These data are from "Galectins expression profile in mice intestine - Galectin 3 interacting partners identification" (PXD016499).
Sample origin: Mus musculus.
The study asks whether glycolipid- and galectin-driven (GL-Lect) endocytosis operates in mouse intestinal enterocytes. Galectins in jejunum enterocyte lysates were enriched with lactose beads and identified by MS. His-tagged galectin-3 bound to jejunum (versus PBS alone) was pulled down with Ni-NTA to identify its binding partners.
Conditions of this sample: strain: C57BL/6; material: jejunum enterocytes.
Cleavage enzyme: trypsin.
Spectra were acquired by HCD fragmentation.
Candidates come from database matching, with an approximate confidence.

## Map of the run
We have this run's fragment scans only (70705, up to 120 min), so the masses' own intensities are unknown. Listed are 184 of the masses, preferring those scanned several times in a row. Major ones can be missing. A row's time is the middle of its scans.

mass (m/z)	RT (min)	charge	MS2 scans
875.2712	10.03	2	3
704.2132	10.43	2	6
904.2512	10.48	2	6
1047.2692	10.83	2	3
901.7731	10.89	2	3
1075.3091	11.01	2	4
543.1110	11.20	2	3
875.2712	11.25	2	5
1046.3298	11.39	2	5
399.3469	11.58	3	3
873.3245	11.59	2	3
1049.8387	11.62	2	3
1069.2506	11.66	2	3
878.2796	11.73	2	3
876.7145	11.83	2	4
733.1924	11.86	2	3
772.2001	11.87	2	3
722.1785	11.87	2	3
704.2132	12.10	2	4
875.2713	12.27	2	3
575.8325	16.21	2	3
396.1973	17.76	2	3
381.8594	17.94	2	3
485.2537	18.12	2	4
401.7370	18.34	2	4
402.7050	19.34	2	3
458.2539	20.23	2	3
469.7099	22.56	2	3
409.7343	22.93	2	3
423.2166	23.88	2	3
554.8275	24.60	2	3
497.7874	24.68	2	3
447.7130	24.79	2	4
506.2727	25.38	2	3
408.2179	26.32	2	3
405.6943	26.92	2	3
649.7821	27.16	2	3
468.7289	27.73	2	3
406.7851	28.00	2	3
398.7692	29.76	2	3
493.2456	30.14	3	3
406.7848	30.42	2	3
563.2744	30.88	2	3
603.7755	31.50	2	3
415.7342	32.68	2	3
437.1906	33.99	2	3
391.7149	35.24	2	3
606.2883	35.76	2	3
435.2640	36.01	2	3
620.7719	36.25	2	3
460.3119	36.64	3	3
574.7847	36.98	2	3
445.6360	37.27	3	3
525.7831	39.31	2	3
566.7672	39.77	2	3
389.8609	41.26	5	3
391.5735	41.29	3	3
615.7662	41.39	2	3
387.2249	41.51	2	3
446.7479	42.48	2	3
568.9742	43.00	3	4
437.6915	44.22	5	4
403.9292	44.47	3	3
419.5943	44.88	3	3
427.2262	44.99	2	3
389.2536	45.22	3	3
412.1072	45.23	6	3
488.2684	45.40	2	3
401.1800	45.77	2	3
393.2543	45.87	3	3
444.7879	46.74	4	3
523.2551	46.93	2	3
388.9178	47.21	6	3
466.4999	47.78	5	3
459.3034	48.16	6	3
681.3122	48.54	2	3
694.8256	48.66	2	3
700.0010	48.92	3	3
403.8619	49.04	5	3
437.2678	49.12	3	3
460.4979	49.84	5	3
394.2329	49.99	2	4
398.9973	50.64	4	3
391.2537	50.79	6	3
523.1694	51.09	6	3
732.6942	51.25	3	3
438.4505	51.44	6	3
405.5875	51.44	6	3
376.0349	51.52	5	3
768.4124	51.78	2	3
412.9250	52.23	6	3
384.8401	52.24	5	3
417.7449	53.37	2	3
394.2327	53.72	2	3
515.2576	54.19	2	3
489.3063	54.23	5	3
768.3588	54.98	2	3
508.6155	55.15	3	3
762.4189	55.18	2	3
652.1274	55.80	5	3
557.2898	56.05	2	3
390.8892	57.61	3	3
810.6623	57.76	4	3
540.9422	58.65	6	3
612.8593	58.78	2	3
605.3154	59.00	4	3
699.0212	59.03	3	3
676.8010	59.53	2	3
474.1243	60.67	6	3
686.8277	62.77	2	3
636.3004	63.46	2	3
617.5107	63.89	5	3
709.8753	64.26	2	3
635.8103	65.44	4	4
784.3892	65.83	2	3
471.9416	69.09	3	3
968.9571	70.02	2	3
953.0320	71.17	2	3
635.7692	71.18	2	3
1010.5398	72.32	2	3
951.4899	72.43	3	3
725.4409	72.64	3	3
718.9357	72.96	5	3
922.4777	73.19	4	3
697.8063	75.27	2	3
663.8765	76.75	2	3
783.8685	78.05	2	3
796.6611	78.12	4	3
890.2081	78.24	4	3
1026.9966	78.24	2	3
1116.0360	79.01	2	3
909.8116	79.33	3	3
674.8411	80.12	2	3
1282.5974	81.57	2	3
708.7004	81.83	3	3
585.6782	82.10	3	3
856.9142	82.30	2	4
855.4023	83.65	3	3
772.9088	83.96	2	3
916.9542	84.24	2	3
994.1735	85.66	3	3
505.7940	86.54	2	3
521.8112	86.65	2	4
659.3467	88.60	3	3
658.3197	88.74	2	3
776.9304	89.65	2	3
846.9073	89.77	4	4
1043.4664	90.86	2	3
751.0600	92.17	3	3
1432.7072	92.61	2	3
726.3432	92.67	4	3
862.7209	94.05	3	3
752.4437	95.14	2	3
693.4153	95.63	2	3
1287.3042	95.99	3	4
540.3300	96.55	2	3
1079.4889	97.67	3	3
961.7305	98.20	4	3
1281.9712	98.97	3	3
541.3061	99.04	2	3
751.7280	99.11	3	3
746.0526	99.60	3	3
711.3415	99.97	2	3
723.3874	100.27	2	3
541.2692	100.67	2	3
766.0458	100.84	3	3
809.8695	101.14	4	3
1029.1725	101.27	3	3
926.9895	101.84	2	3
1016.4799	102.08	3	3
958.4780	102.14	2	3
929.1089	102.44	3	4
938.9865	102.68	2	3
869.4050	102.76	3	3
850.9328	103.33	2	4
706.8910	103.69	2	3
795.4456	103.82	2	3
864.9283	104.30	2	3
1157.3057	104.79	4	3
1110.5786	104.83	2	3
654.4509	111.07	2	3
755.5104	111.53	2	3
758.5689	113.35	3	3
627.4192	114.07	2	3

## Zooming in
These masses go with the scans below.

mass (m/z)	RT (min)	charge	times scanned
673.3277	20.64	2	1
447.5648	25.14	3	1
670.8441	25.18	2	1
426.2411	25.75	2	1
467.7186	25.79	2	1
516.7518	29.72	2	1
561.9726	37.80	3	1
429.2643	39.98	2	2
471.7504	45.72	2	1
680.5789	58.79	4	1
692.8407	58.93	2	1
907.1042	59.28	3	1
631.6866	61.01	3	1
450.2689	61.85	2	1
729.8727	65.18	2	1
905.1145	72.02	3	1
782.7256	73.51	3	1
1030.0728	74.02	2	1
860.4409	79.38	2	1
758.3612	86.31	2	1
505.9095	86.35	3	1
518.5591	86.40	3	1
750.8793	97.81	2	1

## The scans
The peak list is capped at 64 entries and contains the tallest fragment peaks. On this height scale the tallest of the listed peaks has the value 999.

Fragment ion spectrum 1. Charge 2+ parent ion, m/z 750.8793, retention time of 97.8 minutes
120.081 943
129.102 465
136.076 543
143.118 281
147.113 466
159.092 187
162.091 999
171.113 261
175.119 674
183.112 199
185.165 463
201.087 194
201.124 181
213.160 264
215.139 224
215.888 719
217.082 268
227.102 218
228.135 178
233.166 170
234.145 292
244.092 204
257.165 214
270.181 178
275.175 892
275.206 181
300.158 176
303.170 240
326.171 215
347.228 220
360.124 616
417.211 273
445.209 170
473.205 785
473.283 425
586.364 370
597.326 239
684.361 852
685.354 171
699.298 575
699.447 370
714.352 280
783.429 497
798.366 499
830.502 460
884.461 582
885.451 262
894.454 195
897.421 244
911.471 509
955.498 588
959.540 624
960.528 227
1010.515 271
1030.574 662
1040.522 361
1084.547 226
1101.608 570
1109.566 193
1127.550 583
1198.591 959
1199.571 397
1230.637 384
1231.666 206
Assignments:
- 175.119: y1
- 714.352: y5
- 884.461: y7
- 955.498: y8
- 1084.547: y9
- 1198.591: y10
- 303.170: b2
- 417.211: b3
- 257.165: y2-NH3
- 162.091: a1
- 275.175: a2
- 120.081: F immonium
- 136.076: Y immonium
Candidate: [Acetyl]-FINEAGLNYYVR [80%]; else something else [20%]

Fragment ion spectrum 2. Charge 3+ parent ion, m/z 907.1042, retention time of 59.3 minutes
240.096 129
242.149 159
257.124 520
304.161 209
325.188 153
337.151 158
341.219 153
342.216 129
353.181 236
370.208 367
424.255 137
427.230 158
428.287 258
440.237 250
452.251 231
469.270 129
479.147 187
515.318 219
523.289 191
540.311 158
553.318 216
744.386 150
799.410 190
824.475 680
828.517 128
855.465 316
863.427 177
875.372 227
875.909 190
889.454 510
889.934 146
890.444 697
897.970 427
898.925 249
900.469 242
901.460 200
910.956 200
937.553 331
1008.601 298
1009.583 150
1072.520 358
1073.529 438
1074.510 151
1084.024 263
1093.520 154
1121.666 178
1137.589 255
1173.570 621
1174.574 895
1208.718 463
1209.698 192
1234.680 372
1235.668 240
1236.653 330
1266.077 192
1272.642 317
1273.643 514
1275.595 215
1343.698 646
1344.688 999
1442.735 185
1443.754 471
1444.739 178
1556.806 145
Assignments:
- 440.237: y4
- 553.318: y5
- 824.475: y8
- 937.553: y9
- 1008.601: y10
- 1121.666: y11
- 1208.718: y12
- 1174.574: y22²⁺
- 325.188: y6-NH3²⁺
- 910.956: y18-H2O²⁺
- 1084.024: y21-H2O²⁺
- 1266.077: y25-H2O²⁺
- 242.149: internal AIG
Candidate: AVSGGYSC[Carbamidomethyl]VTM[Oxidation]GGDH[Oxidation]SLAIGTIIGHAR [35%]; else something else [65%]

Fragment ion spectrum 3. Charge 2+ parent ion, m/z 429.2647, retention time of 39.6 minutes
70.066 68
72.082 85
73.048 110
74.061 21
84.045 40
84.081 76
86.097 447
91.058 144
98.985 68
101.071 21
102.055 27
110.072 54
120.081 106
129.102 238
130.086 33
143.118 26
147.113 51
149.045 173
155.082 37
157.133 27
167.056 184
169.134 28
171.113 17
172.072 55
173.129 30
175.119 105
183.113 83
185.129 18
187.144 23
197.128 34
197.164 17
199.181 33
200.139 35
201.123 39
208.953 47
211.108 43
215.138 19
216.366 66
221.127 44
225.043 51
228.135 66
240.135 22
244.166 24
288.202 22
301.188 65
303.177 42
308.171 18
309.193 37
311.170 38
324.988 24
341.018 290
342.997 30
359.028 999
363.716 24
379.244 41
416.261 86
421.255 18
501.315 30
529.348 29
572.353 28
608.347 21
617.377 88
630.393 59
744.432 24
Assignments:
- 175.119: y1
- 303.177: y2
- 416.261: y3
- 529.348: y4
- 630.393: y5
- 744.432: y6
- 228.135: b2
- 363.716: y6-H2O²⁺
- 211.108: b2-NH3
- 311.170: b3-H2O
- 200.139: a2
- 301.188: a3
- 74.061: T immonium
- 84.045: Q-NH3 immonium
- 86.097: L/I immonium
- 101.071: Q immonium
Candidate: LNTLLQR [99%]

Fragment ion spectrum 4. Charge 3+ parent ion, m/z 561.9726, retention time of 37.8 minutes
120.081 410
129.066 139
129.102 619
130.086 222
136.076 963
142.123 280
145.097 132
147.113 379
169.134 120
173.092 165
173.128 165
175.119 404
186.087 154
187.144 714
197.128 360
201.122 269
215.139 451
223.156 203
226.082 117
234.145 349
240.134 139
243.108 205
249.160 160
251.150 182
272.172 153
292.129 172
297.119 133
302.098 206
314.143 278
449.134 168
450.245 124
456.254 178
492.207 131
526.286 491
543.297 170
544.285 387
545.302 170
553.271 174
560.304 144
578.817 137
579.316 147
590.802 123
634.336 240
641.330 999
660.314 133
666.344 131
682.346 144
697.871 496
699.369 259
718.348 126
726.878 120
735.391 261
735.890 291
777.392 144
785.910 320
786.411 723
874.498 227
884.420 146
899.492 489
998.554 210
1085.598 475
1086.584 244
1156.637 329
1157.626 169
Assignments:
- 147.113: y1
- 234.145: y2
- 699.369: y6
- 786.411: y7
- 899.492: y8
- 450.245: y8²⁺
- 998.554: y9
- 1085.598: y10
- 543.297: y10²⁺
- 1156.637: y11
- 578.817: y11²⁺
- 735.391: y14²⁺
- 785.910: y15²⁺
- 215.139: b2
- 129.102: y1-H2O
- 130.086: y1-NH3
- 545.302: y5-NH3
- 682.346: y6-NH3
- 634.336: y12-NH3²⁺
- 726.878: y14-NH3²⁺
- 777.392: y15-NH3²⁺
- 197.128: b2-H2O
- 187.144: a2
- 314.143: internal ANQ
- 579.316: y11²⁺ iso1
- 735.890: y14²⁺ iso1
Candidate: ITANQASVISHQSLSK [99%]

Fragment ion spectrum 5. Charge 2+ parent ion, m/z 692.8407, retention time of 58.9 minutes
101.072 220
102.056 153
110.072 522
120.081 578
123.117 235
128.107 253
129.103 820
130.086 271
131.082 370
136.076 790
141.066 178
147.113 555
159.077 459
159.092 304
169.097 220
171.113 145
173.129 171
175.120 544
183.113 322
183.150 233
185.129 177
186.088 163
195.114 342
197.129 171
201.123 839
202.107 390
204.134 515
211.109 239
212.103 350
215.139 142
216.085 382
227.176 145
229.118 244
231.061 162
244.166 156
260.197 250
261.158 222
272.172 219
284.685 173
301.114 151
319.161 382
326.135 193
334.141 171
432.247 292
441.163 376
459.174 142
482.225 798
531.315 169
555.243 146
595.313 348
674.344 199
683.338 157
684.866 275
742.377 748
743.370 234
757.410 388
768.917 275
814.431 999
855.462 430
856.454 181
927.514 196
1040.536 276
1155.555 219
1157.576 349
Assignments:
- 147.113: y1
- 204.134: y2
- 319.161: y3
- 482.225: y4
- 595.313: y5
- 742.377: y6
- 855.462: y7
- 1040.536: y9
- 159.077: b2
- 129.103: y1-H2O
- 130.086: y1-NH3
- 141.066: b2-H2O
- 212.103: b3-H2O
- 131.082: a2
- 301.114: internal DGQ
- 101.072: Q immonium
- 120.081: F immonium
- 136.076: Y immonium
Candidate: ASADGQIFIYDGK [99%]

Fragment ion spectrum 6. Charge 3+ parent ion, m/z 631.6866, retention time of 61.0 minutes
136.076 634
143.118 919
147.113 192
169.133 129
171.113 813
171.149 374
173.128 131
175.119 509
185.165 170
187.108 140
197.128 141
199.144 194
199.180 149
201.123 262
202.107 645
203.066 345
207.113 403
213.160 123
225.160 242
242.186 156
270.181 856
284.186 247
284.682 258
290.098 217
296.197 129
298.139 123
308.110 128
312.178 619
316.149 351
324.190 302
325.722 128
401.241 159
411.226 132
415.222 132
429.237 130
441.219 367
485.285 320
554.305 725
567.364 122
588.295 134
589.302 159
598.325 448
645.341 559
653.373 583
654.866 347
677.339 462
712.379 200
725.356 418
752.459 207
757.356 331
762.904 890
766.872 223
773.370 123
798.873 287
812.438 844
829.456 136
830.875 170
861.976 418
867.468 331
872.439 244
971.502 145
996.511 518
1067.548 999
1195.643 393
Assignments:
- 175.119: y1
- 312.178: y2
- 441.219: y3
- 554.305: y4
- 653.373: y5
- 867.468: y7
- 996.511: y8
- 1067.548: y9
- 1195.643: y10
- 598.325: y10²⁺
- 654.866: y11²⁺
- 712.379: y12²⁺
- 762.904: y13²⁺
- 812.438: y14²⁺
- 861.976: y15²⁺
- 171.113: b2
- 270.181: b3
- 143.118: a2
- 242.186: a3
- 171.149: internal VV-CO
- 173.128: internal VT-CO
- 185.165: internal LV-CO
- 199.144: internal VV
- 201.123: internal VT
- 213.160: internal LV
- 298.139: internal VTD-H2O
- 316.149: internal VTD
- 415.222: internal VVTD
- 429.237: internal VTDI
Candidate: GLVVTDIKAEDVVLEHR [99%]

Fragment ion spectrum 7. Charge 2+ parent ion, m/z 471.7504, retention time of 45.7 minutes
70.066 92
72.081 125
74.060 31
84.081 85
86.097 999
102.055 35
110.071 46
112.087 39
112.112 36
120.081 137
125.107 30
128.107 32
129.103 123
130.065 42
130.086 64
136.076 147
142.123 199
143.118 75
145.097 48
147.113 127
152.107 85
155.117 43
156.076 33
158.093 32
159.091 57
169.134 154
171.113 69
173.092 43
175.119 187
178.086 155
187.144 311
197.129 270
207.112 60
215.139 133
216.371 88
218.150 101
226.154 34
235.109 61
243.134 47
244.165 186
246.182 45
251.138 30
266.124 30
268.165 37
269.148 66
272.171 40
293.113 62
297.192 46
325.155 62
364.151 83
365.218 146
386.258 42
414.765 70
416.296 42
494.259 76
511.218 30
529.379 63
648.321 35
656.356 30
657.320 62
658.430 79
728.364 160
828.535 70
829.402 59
Assignments:
- 147.113: y1
- 218.150: y2
- 365.218: y3
- 494.259: y4
- 657.320: y5
- 728.364: y6
- 829.402: y7
- 215.139: b2
- 129.103: y1-H2O
- 130.086: y1-NH3
- 197.129: b2-H2O
- 268.165: b3-H2O
- 187.144: a2
- 145.097: internal TA-CO
- 173.092: internal TA
- 207.112: internal AY-CO
- 235.109: internal AY
- 293.113: internal YE
- 364.151: internal AYE
- 511.218: internal AYEF
- 74.060: T immonium
- 84.081: K-NH3 immonium
- 86.097: L/I immonium
- 102.055: E immonium
- 120.081: F immonium
- 136.076: Y immonium
Candidate: LTAYEFAK [99%]

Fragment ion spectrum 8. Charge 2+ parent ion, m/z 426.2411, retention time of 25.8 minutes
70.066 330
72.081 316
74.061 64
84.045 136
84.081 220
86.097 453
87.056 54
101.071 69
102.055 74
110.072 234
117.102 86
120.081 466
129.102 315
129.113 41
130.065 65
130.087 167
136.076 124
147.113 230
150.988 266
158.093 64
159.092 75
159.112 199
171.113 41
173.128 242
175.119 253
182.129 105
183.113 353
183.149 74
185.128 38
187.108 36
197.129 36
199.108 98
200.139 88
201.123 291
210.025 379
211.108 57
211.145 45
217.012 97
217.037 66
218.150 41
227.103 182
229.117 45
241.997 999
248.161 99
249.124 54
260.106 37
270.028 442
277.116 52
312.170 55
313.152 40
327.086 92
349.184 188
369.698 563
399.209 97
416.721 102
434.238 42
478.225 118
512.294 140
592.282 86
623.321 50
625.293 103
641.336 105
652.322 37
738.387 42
Assignments:
- 175.119: y1
- 399.209: y3
- 512.294: y4
- 641.336: y5
- 738.387: y6
- 369.698: y6²⁺
- 211.145: b2
- 158.093: y1-NH3
- 623.321: y5-H2O
- 312.170: y5-H2O²⁺
- 183.149: a2
- 70.066: P immonium
- 84.045: E-H2O immonium
- 86.097: L/I immonium
- 102.055: E immonium
- 110.072: H immonium
- 129.113: R immonium
Candidate: LPEISHR [98%]

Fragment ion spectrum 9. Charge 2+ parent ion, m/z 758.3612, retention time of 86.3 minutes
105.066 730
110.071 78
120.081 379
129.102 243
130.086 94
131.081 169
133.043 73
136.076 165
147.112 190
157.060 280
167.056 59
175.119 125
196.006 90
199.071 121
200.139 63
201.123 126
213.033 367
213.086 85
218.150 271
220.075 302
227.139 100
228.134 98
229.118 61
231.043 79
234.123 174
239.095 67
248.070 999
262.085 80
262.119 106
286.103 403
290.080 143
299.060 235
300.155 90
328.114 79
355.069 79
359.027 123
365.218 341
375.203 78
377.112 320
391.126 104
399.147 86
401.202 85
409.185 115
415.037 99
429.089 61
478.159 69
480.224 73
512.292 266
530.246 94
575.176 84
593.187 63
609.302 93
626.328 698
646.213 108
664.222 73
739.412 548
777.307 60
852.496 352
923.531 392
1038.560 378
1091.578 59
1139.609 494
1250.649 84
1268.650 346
Assignments:
- 147.112: y1
- 218.150: y2
- 365.218: y3
- 626.328: y5
- 739.412: y6
- 852.496: y7
- 923.531: y8
- 1038.560: y9
- 1139.609: y10
- 1268.650: y11
- 248.070: b2
- 377.112: b3
- 478.159: b4
- 593.187: b5
- 664.222: b6
- 777.307: b7
- 129.102: y1-H2O
- 130.086: y1-NH3
- 200.139: y2-H2O
- 201.123: y2-NH3
- 609.302: y5-NH3
- 1250.649: y11-H2O
- 575.176: b5-H2O
- 646.213: b6-H2O
- 220.075: a2
- 228.134: internal IN
- 234.123: internal NF-CO
- 262.085: internal C[Carbamidomethyl]E-CO
- 262.119: internal NF
- 290.080: internal C[Carbamidomethyl]E
- 300.155: internal DAL
- 375.203: internal INF
- 391.126: internal C[Carbamidomethyl]ET
- 401.202: internal TDAL
- 409.185: internal NFF
- 480.224: internal NFFA
- 120.081: F immonium
- 133.043: C(cam) immonium
Candidate: SC[Carbamidomethyl]ETDALINFFAK [99%]

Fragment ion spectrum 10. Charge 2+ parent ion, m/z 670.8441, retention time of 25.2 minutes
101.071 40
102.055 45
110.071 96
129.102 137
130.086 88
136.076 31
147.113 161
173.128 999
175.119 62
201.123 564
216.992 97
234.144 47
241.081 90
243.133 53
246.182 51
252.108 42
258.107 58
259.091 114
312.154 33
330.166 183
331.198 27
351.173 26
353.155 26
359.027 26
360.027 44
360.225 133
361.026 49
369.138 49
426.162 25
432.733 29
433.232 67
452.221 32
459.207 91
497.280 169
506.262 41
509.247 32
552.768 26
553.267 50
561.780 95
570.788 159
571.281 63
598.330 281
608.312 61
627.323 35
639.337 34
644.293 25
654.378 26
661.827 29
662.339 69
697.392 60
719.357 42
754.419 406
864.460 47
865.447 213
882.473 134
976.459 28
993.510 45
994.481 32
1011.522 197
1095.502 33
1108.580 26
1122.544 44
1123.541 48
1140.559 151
Assignments:
- 147.113: y1
- 246.182: y2
- 360.225: y3
- 497.280: y4
- 598.330: y5
- 697.392: y6
- 754.419: y7
- 882.473: y8
- 1011.522: y9
- 506.262: y9²⁺
- 1140.559: y10
- 570.788: y10²⁺
- 627.323: y11²⁺
- 201.123: b2
- 330.166: b3
- 459.207: b4
- 644.293: b6
- 1095.502: b10
- 129.102: y1-H2O
- 130.086: y1-NH3
- 864.460: y8-H2O
- 865.447: y8-NH3
- 432.733: y8-H2O²⁺
- 433.232: y8-NH3²⁺
- 993.510: y9-H2O
- 994.481: y9-NH3
- 1122.544: y10-H2O
- 1123.541: y10-NH3
- 561.780: y10-H2O²⁺
- 312.154: b3-H2O
- 173.128: a2
- 661.827: prec-H2O²⁺
- 662.339: prec-NH3²⁺
- 241.081: internal EE-H2O
- 243.133: internal LE
- 252.108: internal HN
- 258.107: internal EQ
- 259.091: internal EE
- 353.155: internal THN
- 452.221: internal VTHN
- 101.071: Q immonium
- 102.055: E immonium
- 110.071: H immonium
Candidate: SLEEQGVTHNVK [99%]

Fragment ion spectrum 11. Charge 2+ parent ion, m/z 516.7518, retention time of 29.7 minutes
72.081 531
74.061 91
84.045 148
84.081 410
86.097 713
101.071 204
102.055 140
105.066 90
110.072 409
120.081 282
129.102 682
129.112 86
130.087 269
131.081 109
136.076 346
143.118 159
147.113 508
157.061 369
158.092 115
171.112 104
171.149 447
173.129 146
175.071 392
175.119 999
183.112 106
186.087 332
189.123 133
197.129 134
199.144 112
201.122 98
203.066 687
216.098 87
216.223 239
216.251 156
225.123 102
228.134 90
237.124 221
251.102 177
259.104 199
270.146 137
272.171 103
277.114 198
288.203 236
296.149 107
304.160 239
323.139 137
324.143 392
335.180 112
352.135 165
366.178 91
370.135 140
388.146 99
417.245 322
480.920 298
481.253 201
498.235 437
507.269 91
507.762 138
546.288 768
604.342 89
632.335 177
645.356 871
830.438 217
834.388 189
Assignments:
- 175.119: y1
- 304.160: y2
- 417.245: y3
- 546.288: y4
- 645.356: y5
- 830.438: y7
- 203.066: b2
- 388.146: b4
- 158.092: y1-NH3
- 370.135: b4-H2O
- 175.071: a2
- 72.081: V immonium
- 84.045: E-H2O immonium
- 86.097: L/I immonium
- 101.071: Q immonium
- 102.055: E immonium
- 129.112: R immonium
Candidate: SDGQVELER [99%]

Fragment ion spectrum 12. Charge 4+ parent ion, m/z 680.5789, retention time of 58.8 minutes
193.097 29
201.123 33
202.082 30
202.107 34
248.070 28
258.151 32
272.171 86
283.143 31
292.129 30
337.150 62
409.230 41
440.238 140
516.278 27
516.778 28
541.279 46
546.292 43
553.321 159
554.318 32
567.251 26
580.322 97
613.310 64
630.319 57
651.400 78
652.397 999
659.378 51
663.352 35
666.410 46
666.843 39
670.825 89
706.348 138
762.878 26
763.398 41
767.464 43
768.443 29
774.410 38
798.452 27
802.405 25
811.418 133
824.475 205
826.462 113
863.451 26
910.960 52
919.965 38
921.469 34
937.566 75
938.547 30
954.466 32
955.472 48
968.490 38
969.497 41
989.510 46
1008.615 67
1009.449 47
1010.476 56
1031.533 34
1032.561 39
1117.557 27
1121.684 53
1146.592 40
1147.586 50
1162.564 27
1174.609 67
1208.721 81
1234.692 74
Assignments:
- 440.238: y4
- 553.321: y5
- 666.410: y6
- 767.464: y7
- 824.475: y8
- 937.566: y9
- 1008.615: y10
- 1121.684: y11
- 1208.721: y12
- 919.965: y18²⁺
- 969.497: y19²⁺
- 910.960: y18-H2O²⁺
- 202.082: internal SGG
Candidate: AVSGGYSC[Carbamidomethyl]VTM[Oxidation]GGDH[Oxidation]SLAIGTIIGHAR [35%]; else something else [65%]

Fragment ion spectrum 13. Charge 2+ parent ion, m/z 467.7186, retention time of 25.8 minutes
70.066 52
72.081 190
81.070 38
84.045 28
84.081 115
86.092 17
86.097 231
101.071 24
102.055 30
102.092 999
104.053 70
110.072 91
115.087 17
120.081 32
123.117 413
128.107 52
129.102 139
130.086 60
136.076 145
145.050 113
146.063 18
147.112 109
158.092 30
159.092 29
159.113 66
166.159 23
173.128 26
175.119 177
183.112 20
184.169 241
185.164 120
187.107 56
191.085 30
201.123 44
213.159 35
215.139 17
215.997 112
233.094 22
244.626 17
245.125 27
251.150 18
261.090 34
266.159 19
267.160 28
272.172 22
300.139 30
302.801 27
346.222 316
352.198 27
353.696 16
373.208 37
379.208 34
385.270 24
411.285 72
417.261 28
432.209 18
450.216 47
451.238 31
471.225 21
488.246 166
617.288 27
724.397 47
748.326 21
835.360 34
Assignments:
- 175.119: y1
- 488.246: y4
- 244.626: y4²⁺
- 617.288: y5
- 748.326: y6
- 835.360: y7
- 187.107: b2
- 158.092: y1-NH3
- 300.139: b3-H2O
- 159.113: a2
- 70.066: P immonium
- 72.081: V immonium
- 84.045: E-H2O immonium
- 102.055: E immonium
- 104.053: M immonium
Candidate: VSMEPSER [99%]

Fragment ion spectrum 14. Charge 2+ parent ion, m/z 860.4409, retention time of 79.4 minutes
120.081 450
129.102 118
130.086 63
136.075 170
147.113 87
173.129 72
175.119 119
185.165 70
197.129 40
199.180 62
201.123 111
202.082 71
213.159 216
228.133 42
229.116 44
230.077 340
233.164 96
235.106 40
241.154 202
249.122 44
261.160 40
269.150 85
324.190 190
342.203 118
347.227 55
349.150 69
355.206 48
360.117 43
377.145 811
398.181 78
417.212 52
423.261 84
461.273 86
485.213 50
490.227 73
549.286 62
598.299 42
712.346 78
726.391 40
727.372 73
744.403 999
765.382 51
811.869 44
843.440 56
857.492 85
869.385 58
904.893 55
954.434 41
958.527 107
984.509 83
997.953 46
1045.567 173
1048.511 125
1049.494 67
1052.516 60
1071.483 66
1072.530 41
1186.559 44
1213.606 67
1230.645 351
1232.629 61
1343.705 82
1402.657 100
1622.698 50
Assignments:
- 147.113: y1
- 347.227: y3
- 461.273: y4
- 744.403: y6
- 857.492: y7
- 958.527: y8
- 1045.567: y9
- 1230.645: y11
- 230.077: b2
- 377.145: b3
- 490.227: b4
- 129.102: y1-H2O
- 130.086: y1-NH3
- 726.391: y6-H2O
- 727.372: y6-NH3
- 360.117: b3-NH3
- 202.082: a2
- 349.150: a3
- 173.129: internal SL-CO
- 201.123: internal SL
- 233.164: internal FI-CO
- 261.160: internal FI
- 398.181: internal PWN
- 485.213: internal PWNS
- 598.299: internal PWNSL
- 120.081: F immonium
Candidate: NDFIGQSTIPWNSLK [99%]

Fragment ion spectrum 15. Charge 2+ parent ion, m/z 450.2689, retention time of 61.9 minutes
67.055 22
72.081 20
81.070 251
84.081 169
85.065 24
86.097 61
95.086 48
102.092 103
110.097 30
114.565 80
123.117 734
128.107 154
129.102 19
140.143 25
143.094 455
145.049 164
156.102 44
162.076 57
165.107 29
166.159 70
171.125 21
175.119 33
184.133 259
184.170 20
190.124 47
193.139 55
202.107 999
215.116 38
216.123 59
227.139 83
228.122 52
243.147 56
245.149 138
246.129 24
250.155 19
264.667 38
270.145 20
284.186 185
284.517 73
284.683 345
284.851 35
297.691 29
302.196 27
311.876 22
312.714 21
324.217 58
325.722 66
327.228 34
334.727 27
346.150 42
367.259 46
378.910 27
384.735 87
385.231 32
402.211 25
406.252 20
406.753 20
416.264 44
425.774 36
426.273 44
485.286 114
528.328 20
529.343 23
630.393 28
Assignments:
- 175.119: y1
- 416.264: y3
- 529.343: y4
- 630.393: y5
- 156.102: b1
- 270.145: b2
- 128.107: a1
- 86.097: L/I immonium
Candidate: [Acetyl]-LNTLLQR [40%]; else something else [60%]

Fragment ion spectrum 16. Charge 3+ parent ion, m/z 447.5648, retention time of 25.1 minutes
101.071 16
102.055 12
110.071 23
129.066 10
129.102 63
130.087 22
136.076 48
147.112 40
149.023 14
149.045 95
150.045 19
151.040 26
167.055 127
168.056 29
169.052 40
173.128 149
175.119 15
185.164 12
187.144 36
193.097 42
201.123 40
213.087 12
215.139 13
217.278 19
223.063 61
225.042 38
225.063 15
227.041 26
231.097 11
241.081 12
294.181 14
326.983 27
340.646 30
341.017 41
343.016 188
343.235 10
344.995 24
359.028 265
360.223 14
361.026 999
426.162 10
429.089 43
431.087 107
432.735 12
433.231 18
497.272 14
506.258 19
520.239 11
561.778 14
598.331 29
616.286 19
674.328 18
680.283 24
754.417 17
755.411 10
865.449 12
The same neutral mass as scan 10, at another charge and at about the same time. Shared peaks include scan 10's b2, y1, y3, y5, y7 and y9²⁺.
Assignments:
- 147.112: y1
- 360.223: y3
- 598.331: y5
- 754.417: y7
- 506.258: y9²⁺
- 201.123: b2
- 129.102: y1-H2O
- 130.087: y1-NH3
- 865.449: y8-NH3
- 432.735: y8-H2O²⁺
- 433.231: y8-NH3²⁺
- 561.778: y10-H2O²⁺
- 173.128: a2
- 101.071: Q immonium
- 102.055: E immonium
- 110.071: H immonium
Candidate: SLEEQGVTHNVK [90%]

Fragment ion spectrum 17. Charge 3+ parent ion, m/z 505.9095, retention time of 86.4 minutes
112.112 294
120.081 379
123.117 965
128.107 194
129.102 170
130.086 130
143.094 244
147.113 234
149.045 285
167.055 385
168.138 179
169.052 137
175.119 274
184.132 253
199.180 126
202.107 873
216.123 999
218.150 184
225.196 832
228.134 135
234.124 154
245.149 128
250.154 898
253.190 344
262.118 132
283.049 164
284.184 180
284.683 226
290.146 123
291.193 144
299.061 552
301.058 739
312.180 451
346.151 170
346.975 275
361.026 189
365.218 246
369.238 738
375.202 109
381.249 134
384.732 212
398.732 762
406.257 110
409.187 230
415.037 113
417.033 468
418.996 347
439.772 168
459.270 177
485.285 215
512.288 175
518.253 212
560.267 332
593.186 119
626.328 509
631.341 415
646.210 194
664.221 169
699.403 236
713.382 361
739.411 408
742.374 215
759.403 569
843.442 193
The same neutral mass as scan 9, in a different charge state and at about the same time. The peaks in common include that scan's b5, b6, y1, y2, y3, y5 and y6.
Assignments:
- 147.113: y1
- 218.150: y2
- 365.218: y3
- 512.288: y4
- 626.328: y5
- 739.411: y6
- 593.186: b5
- 664.221: b6
- 129.102: y1-H2O
- 130.086: y1-NH3
- 646.210: b6-H2O
- 120.081: F immonium
Candidate: SC[Carbamidomethyl]ETDALINFFAK [90%]

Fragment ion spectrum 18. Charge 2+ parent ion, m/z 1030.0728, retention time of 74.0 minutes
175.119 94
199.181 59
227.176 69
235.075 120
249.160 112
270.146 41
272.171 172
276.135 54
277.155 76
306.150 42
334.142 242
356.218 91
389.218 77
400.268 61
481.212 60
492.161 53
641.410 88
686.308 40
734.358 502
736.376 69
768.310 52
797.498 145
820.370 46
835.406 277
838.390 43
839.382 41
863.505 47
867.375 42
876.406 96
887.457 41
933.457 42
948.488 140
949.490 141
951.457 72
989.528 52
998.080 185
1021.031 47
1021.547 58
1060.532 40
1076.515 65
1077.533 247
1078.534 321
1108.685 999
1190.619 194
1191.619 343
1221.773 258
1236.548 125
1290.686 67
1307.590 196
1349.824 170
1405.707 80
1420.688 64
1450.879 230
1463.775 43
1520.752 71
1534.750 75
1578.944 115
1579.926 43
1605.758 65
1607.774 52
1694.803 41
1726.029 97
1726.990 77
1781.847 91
Assignments:
- 175.119: y1
- 272.171: y2
- 400.268: y3
- 641.410: y6
- 797.498: y8
- 1108.685: y11
- 1221.773: y12
- 1349.824: y13
- 1450.879: y14
- 1578.944: y15
- 1726.029: y16
- 863.505: y16²⁺
- 235.075: b2
- 334.142: b3
- 481.212: b4
- 838.390: b7
- 951.457: b8
- 270.146: b3-CH4SO
- 820.370: b7-H2O
- 887.457: b8-CH4SO
- 933.457: b8-H2O
- 306.150: a3
- 998.080: prec-CH4SO²⁺
- 1021.547: prec-NH3²⁺
- 276.135: internal FQ
Candidate: M[Oxidation]SVFQTQLPTLGVGALKPR [99%]

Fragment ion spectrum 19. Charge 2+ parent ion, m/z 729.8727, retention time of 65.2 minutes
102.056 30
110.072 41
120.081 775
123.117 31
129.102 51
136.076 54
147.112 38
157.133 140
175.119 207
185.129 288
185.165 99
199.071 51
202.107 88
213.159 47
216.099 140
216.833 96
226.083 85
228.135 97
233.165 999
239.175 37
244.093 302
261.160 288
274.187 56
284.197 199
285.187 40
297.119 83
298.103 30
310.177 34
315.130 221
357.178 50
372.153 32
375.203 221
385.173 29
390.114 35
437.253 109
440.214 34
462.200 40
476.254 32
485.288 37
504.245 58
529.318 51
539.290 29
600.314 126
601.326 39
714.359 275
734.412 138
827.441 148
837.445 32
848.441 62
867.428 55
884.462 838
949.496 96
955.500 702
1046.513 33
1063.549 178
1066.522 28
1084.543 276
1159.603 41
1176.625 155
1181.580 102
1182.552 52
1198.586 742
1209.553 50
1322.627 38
Assignments:
- 175.119: y1
- 274.187: y2
- 437.253: y3
- 600.314: y4
- 714.359: y5
- 827.441: y6
- 884.462: y7
- 955.500: y8
- 1084.543: y9
- 1198.586: y10
- 261.160: b2
- 375.203: b3
- 504.245: b4
- 867.428: y7-NH3
- 1066.522: y9-H2O
- 233.165: a2
- 476.254: a4
- 216.099: internal NE-CO
- 226.083: internal NE-H2O
- 228.135: internal IN
- 244.093: internal NE
- 297.119: internal NEA-H2O
- 315.130: internal NEA
- 357.178: internal INE
- 372.153: internal NEAG
- 102.056: E immonium
- 120.081: F immonium
- 136.076: Y immonium
Candidate: FINEAGLNYYVR [99%]
Another precursor seems to contribute: ALVINTNPVEVYK [z=2] - y1 147.112, b2 185.129, b3 284.197, y2 310.177, y6 734.412, y8 949.496, y9 1063.549, y10 1176.625

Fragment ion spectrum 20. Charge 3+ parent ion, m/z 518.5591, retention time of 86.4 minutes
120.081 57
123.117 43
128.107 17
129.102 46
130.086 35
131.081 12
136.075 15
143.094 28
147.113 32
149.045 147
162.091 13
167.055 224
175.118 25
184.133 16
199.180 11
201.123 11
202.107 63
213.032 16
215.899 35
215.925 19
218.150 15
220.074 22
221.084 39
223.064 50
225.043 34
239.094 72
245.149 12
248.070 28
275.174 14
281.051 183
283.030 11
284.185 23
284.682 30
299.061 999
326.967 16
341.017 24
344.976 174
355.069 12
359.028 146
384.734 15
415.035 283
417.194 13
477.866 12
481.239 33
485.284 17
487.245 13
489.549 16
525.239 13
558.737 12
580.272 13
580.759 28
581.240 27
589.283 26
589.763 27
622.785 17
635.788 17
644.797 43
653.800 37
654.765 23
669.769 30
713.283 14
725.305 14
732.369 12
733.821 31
Assignments:
- 147.113: y1
- 218.150: y2
- 589.283: y10²⁺
- 653.800: y11²⁺
- 733.821: y12²⁺
- 489.549: y12³⁺
- 248.070: b2
- 129.102: y1-H2O
- 130.086: y1-NH3
- 201.123: y2-NH3
- 580.272: y10-H2O²⁺
- 644.797: y11-H2O²⁺
- 725.305: y12-NH3²⁺
- 220.074: a2
- 120.081: F immonium
Candidate: SC[Carbamidomethyl]ETDALINFFAK with a calcium ion in place of two protons (+37.947 Da); the site is not settled [40%]; else something else [60%]

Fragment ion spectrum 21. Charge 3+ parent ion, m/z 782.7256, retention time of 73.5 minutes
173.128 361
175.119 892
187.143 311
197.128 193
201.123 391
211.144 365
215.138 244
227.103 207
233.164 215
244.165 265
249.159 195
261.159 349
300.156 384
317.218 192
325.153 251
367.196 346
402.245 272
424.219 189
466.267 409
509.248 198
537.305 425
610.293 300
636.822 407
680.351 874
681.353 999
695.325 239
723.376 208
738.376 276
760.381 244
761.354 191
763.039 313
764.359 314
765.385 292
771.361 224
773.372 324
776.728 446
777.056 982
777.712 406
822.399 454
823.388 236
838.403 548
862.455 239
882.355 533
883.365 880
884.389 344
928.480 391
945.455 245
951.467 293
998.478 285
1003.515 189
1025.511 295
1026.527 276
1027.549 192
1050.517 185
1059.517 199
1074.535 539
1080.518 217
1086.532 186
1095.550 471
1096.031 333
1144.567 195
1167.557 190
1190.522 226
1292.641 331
Assignments:
- 175.119: y1
- 1074.535: y8
- 1095.550: y17²⁺
- 636.822: b10²⁺
- 822.399: b13²⁺
- 1086.532: b17²⁺
- 776.728: prec-H2O³⁺
- 777.056: prec-NH3³⁺
Candidate: RPVLDREYQDIEEMIFHR [60%]; else something else [40%]

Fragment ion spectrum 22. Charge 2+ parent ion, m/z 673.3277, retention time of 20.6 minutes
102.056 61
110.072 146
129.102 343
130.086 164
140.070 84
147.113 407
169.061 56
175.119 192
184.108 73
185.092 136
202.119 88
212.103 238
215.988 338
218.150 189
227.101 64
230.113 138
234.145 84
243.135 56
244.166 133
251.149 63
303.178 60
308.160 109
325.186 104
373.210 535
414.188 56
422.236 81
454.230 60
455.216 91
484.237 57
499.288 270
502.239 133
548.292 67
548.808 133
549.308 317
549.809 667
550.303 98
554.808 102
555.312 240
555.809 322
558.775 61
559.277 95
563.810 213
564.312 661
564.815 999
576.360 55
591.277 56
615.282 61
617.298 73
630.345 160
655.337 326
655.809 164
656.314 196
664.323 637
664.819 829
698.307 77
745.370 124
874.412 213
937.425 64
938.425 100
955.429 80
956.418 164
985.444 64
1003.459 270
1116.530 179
Assignments:
- 147.113: y1
- 373.210: y3
- 630.345: y5
- 745.370: y6
- 874.412: y7
- 1003.459: y8
- 502.239: y8²⁺
- 1116.530: y9
- 558.775: y9²⁺
- 230.113: b2
- 129.102: y1-H2O
- 130.086: y1-NH3
- 484.237: y4-H2O
- 985.444: y8-H2O
- 212.103: b2-H2O
- 325.186: b3-H2O
- 454.230: b4-H2O
- 455.216: b4-NH3
- 698.307: b6-H2O
- 414.188: b7-NH3²⁺
- 955.429: b8-H2O
- 956.418: b8-NH3
- 591.277: b10-H2O²⁺
- 202.119: a2
- 664.323: prec-H2O²⁺
- 664.819: prec-NH3²⁺
- 102.056: E immonium
Candidate: QTIEEDKEPEK [99%]

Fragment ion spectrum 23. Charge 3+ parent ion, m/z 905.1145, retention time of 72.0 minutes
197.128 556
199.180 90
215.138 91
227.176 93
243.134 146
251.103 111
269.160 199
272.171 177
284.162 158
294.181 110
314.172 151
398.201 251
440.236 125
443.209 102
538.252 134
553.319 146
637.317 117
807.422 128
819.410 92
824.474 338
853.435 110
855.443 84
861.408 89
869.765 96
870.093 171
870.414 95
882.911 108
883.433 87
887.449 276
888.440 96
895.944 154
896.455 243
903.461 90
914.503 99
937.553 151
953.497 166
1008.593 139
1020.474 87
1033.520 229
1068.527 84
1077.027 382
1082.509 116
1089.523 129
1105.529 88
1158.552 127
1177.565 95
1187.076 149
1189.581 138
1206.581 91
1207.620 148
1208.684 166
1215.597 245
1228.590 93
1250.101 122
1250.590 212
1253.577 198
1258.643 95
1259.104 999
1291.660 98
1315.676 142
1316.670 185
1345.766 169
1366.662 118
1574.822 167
Assignments:
- 440.236: y4
- 553.319: y5
- 824.474: y8
- 937.553: y9
- 1008.593: y10
- 1345.766: y13
- 1574.822: y16
- 853.435: y17²⁺
- 953.497: y19²⁺
- 1033.520: y20²⁺
- 1077.027: y21²⁺
- 1158.552: y22²⁺
- 1187.076: y23²⁺
- 1215.597: y24²⁺
- 1259.104: y25²⁺
- 197.128: b2
- 284.162: b3
- 398.201: b5
- 1068.527: y21-NH3²⁺
- 1206.581: y24-H2O²⁺
- 1250.101: y25-H2O²⁺
- 1250.590: y25-NH3²⁺
- 199.180: internal II-CO
- 215.138: internal TI
- 227.176: internal II
- 251.103: internal YS
Candidate: [Delta:H(2)C(2)]-AVSGGYSC[Carbamidomethyl]VTMGGDHSLAIGTIIGHAR [85%]; else something else [15%]

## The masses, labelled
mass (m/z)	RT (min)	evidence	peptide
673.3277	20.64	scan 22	QTIEEDKEPEK
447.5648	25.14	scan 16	SLEEQGVTHNVK
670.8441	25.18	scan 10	SLEEQGVTHNVK
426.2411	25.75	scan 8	LPEISHR
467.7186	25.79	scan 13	VSMEPSER
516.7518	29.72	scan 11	SDGQVELER
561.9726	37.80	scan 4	ITANQASVISHQSLSK
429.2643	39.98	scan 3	LNTLLQR
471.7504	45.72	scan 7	LTAYEFAK
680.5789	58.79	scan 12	AVSGGYSC[Carbamidomethyl]VTM[Oxidation]GGDH[Oxidation]SLAIGTIIGHAR (only a guess)
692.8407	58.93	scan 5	ASADGQIFIYDGK
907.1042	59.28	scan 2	AVSGGYSC[Carbamidomethyl]VTM[Oxidation]GGDH[Oxidation]SLAIGTIIGHAR (only a guess)
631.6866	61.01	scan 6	GLVVTDIKAEDVVLEHR
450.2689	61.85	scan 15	[Acetyl]-LNTLLQR (only a guess)
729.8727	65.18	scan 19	FINEAGLNYYVR
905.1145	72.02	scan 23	[Delta:H(2)C(2)]-AVSGGYSC[Carbamidomethyl]VTMGGDHSLAIGTIIGHAR
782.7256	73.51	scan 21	RPVLDREYQDIEEMIFHR (uncertain)
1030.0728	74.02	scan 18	M[Oxidation]SVFQTQLPTLGVGALKPR
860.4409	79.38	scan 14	NDFIGQSTIPWNSLK
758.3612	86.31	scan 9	SC[Carbamidomethyl]ETDALINFFAK
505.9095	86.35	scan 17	SC[Carbamidomethyl]ETDALINFFAK
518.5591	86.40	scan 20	SC[Carbamidomethyl]ETDALINFFAK and a calcium ion in place of two protons (+37.947 Da), position not fixed by the fragments (only a guess)
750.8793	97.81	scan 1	[Acetyl]-FINEAGLNYYVR (uncertain)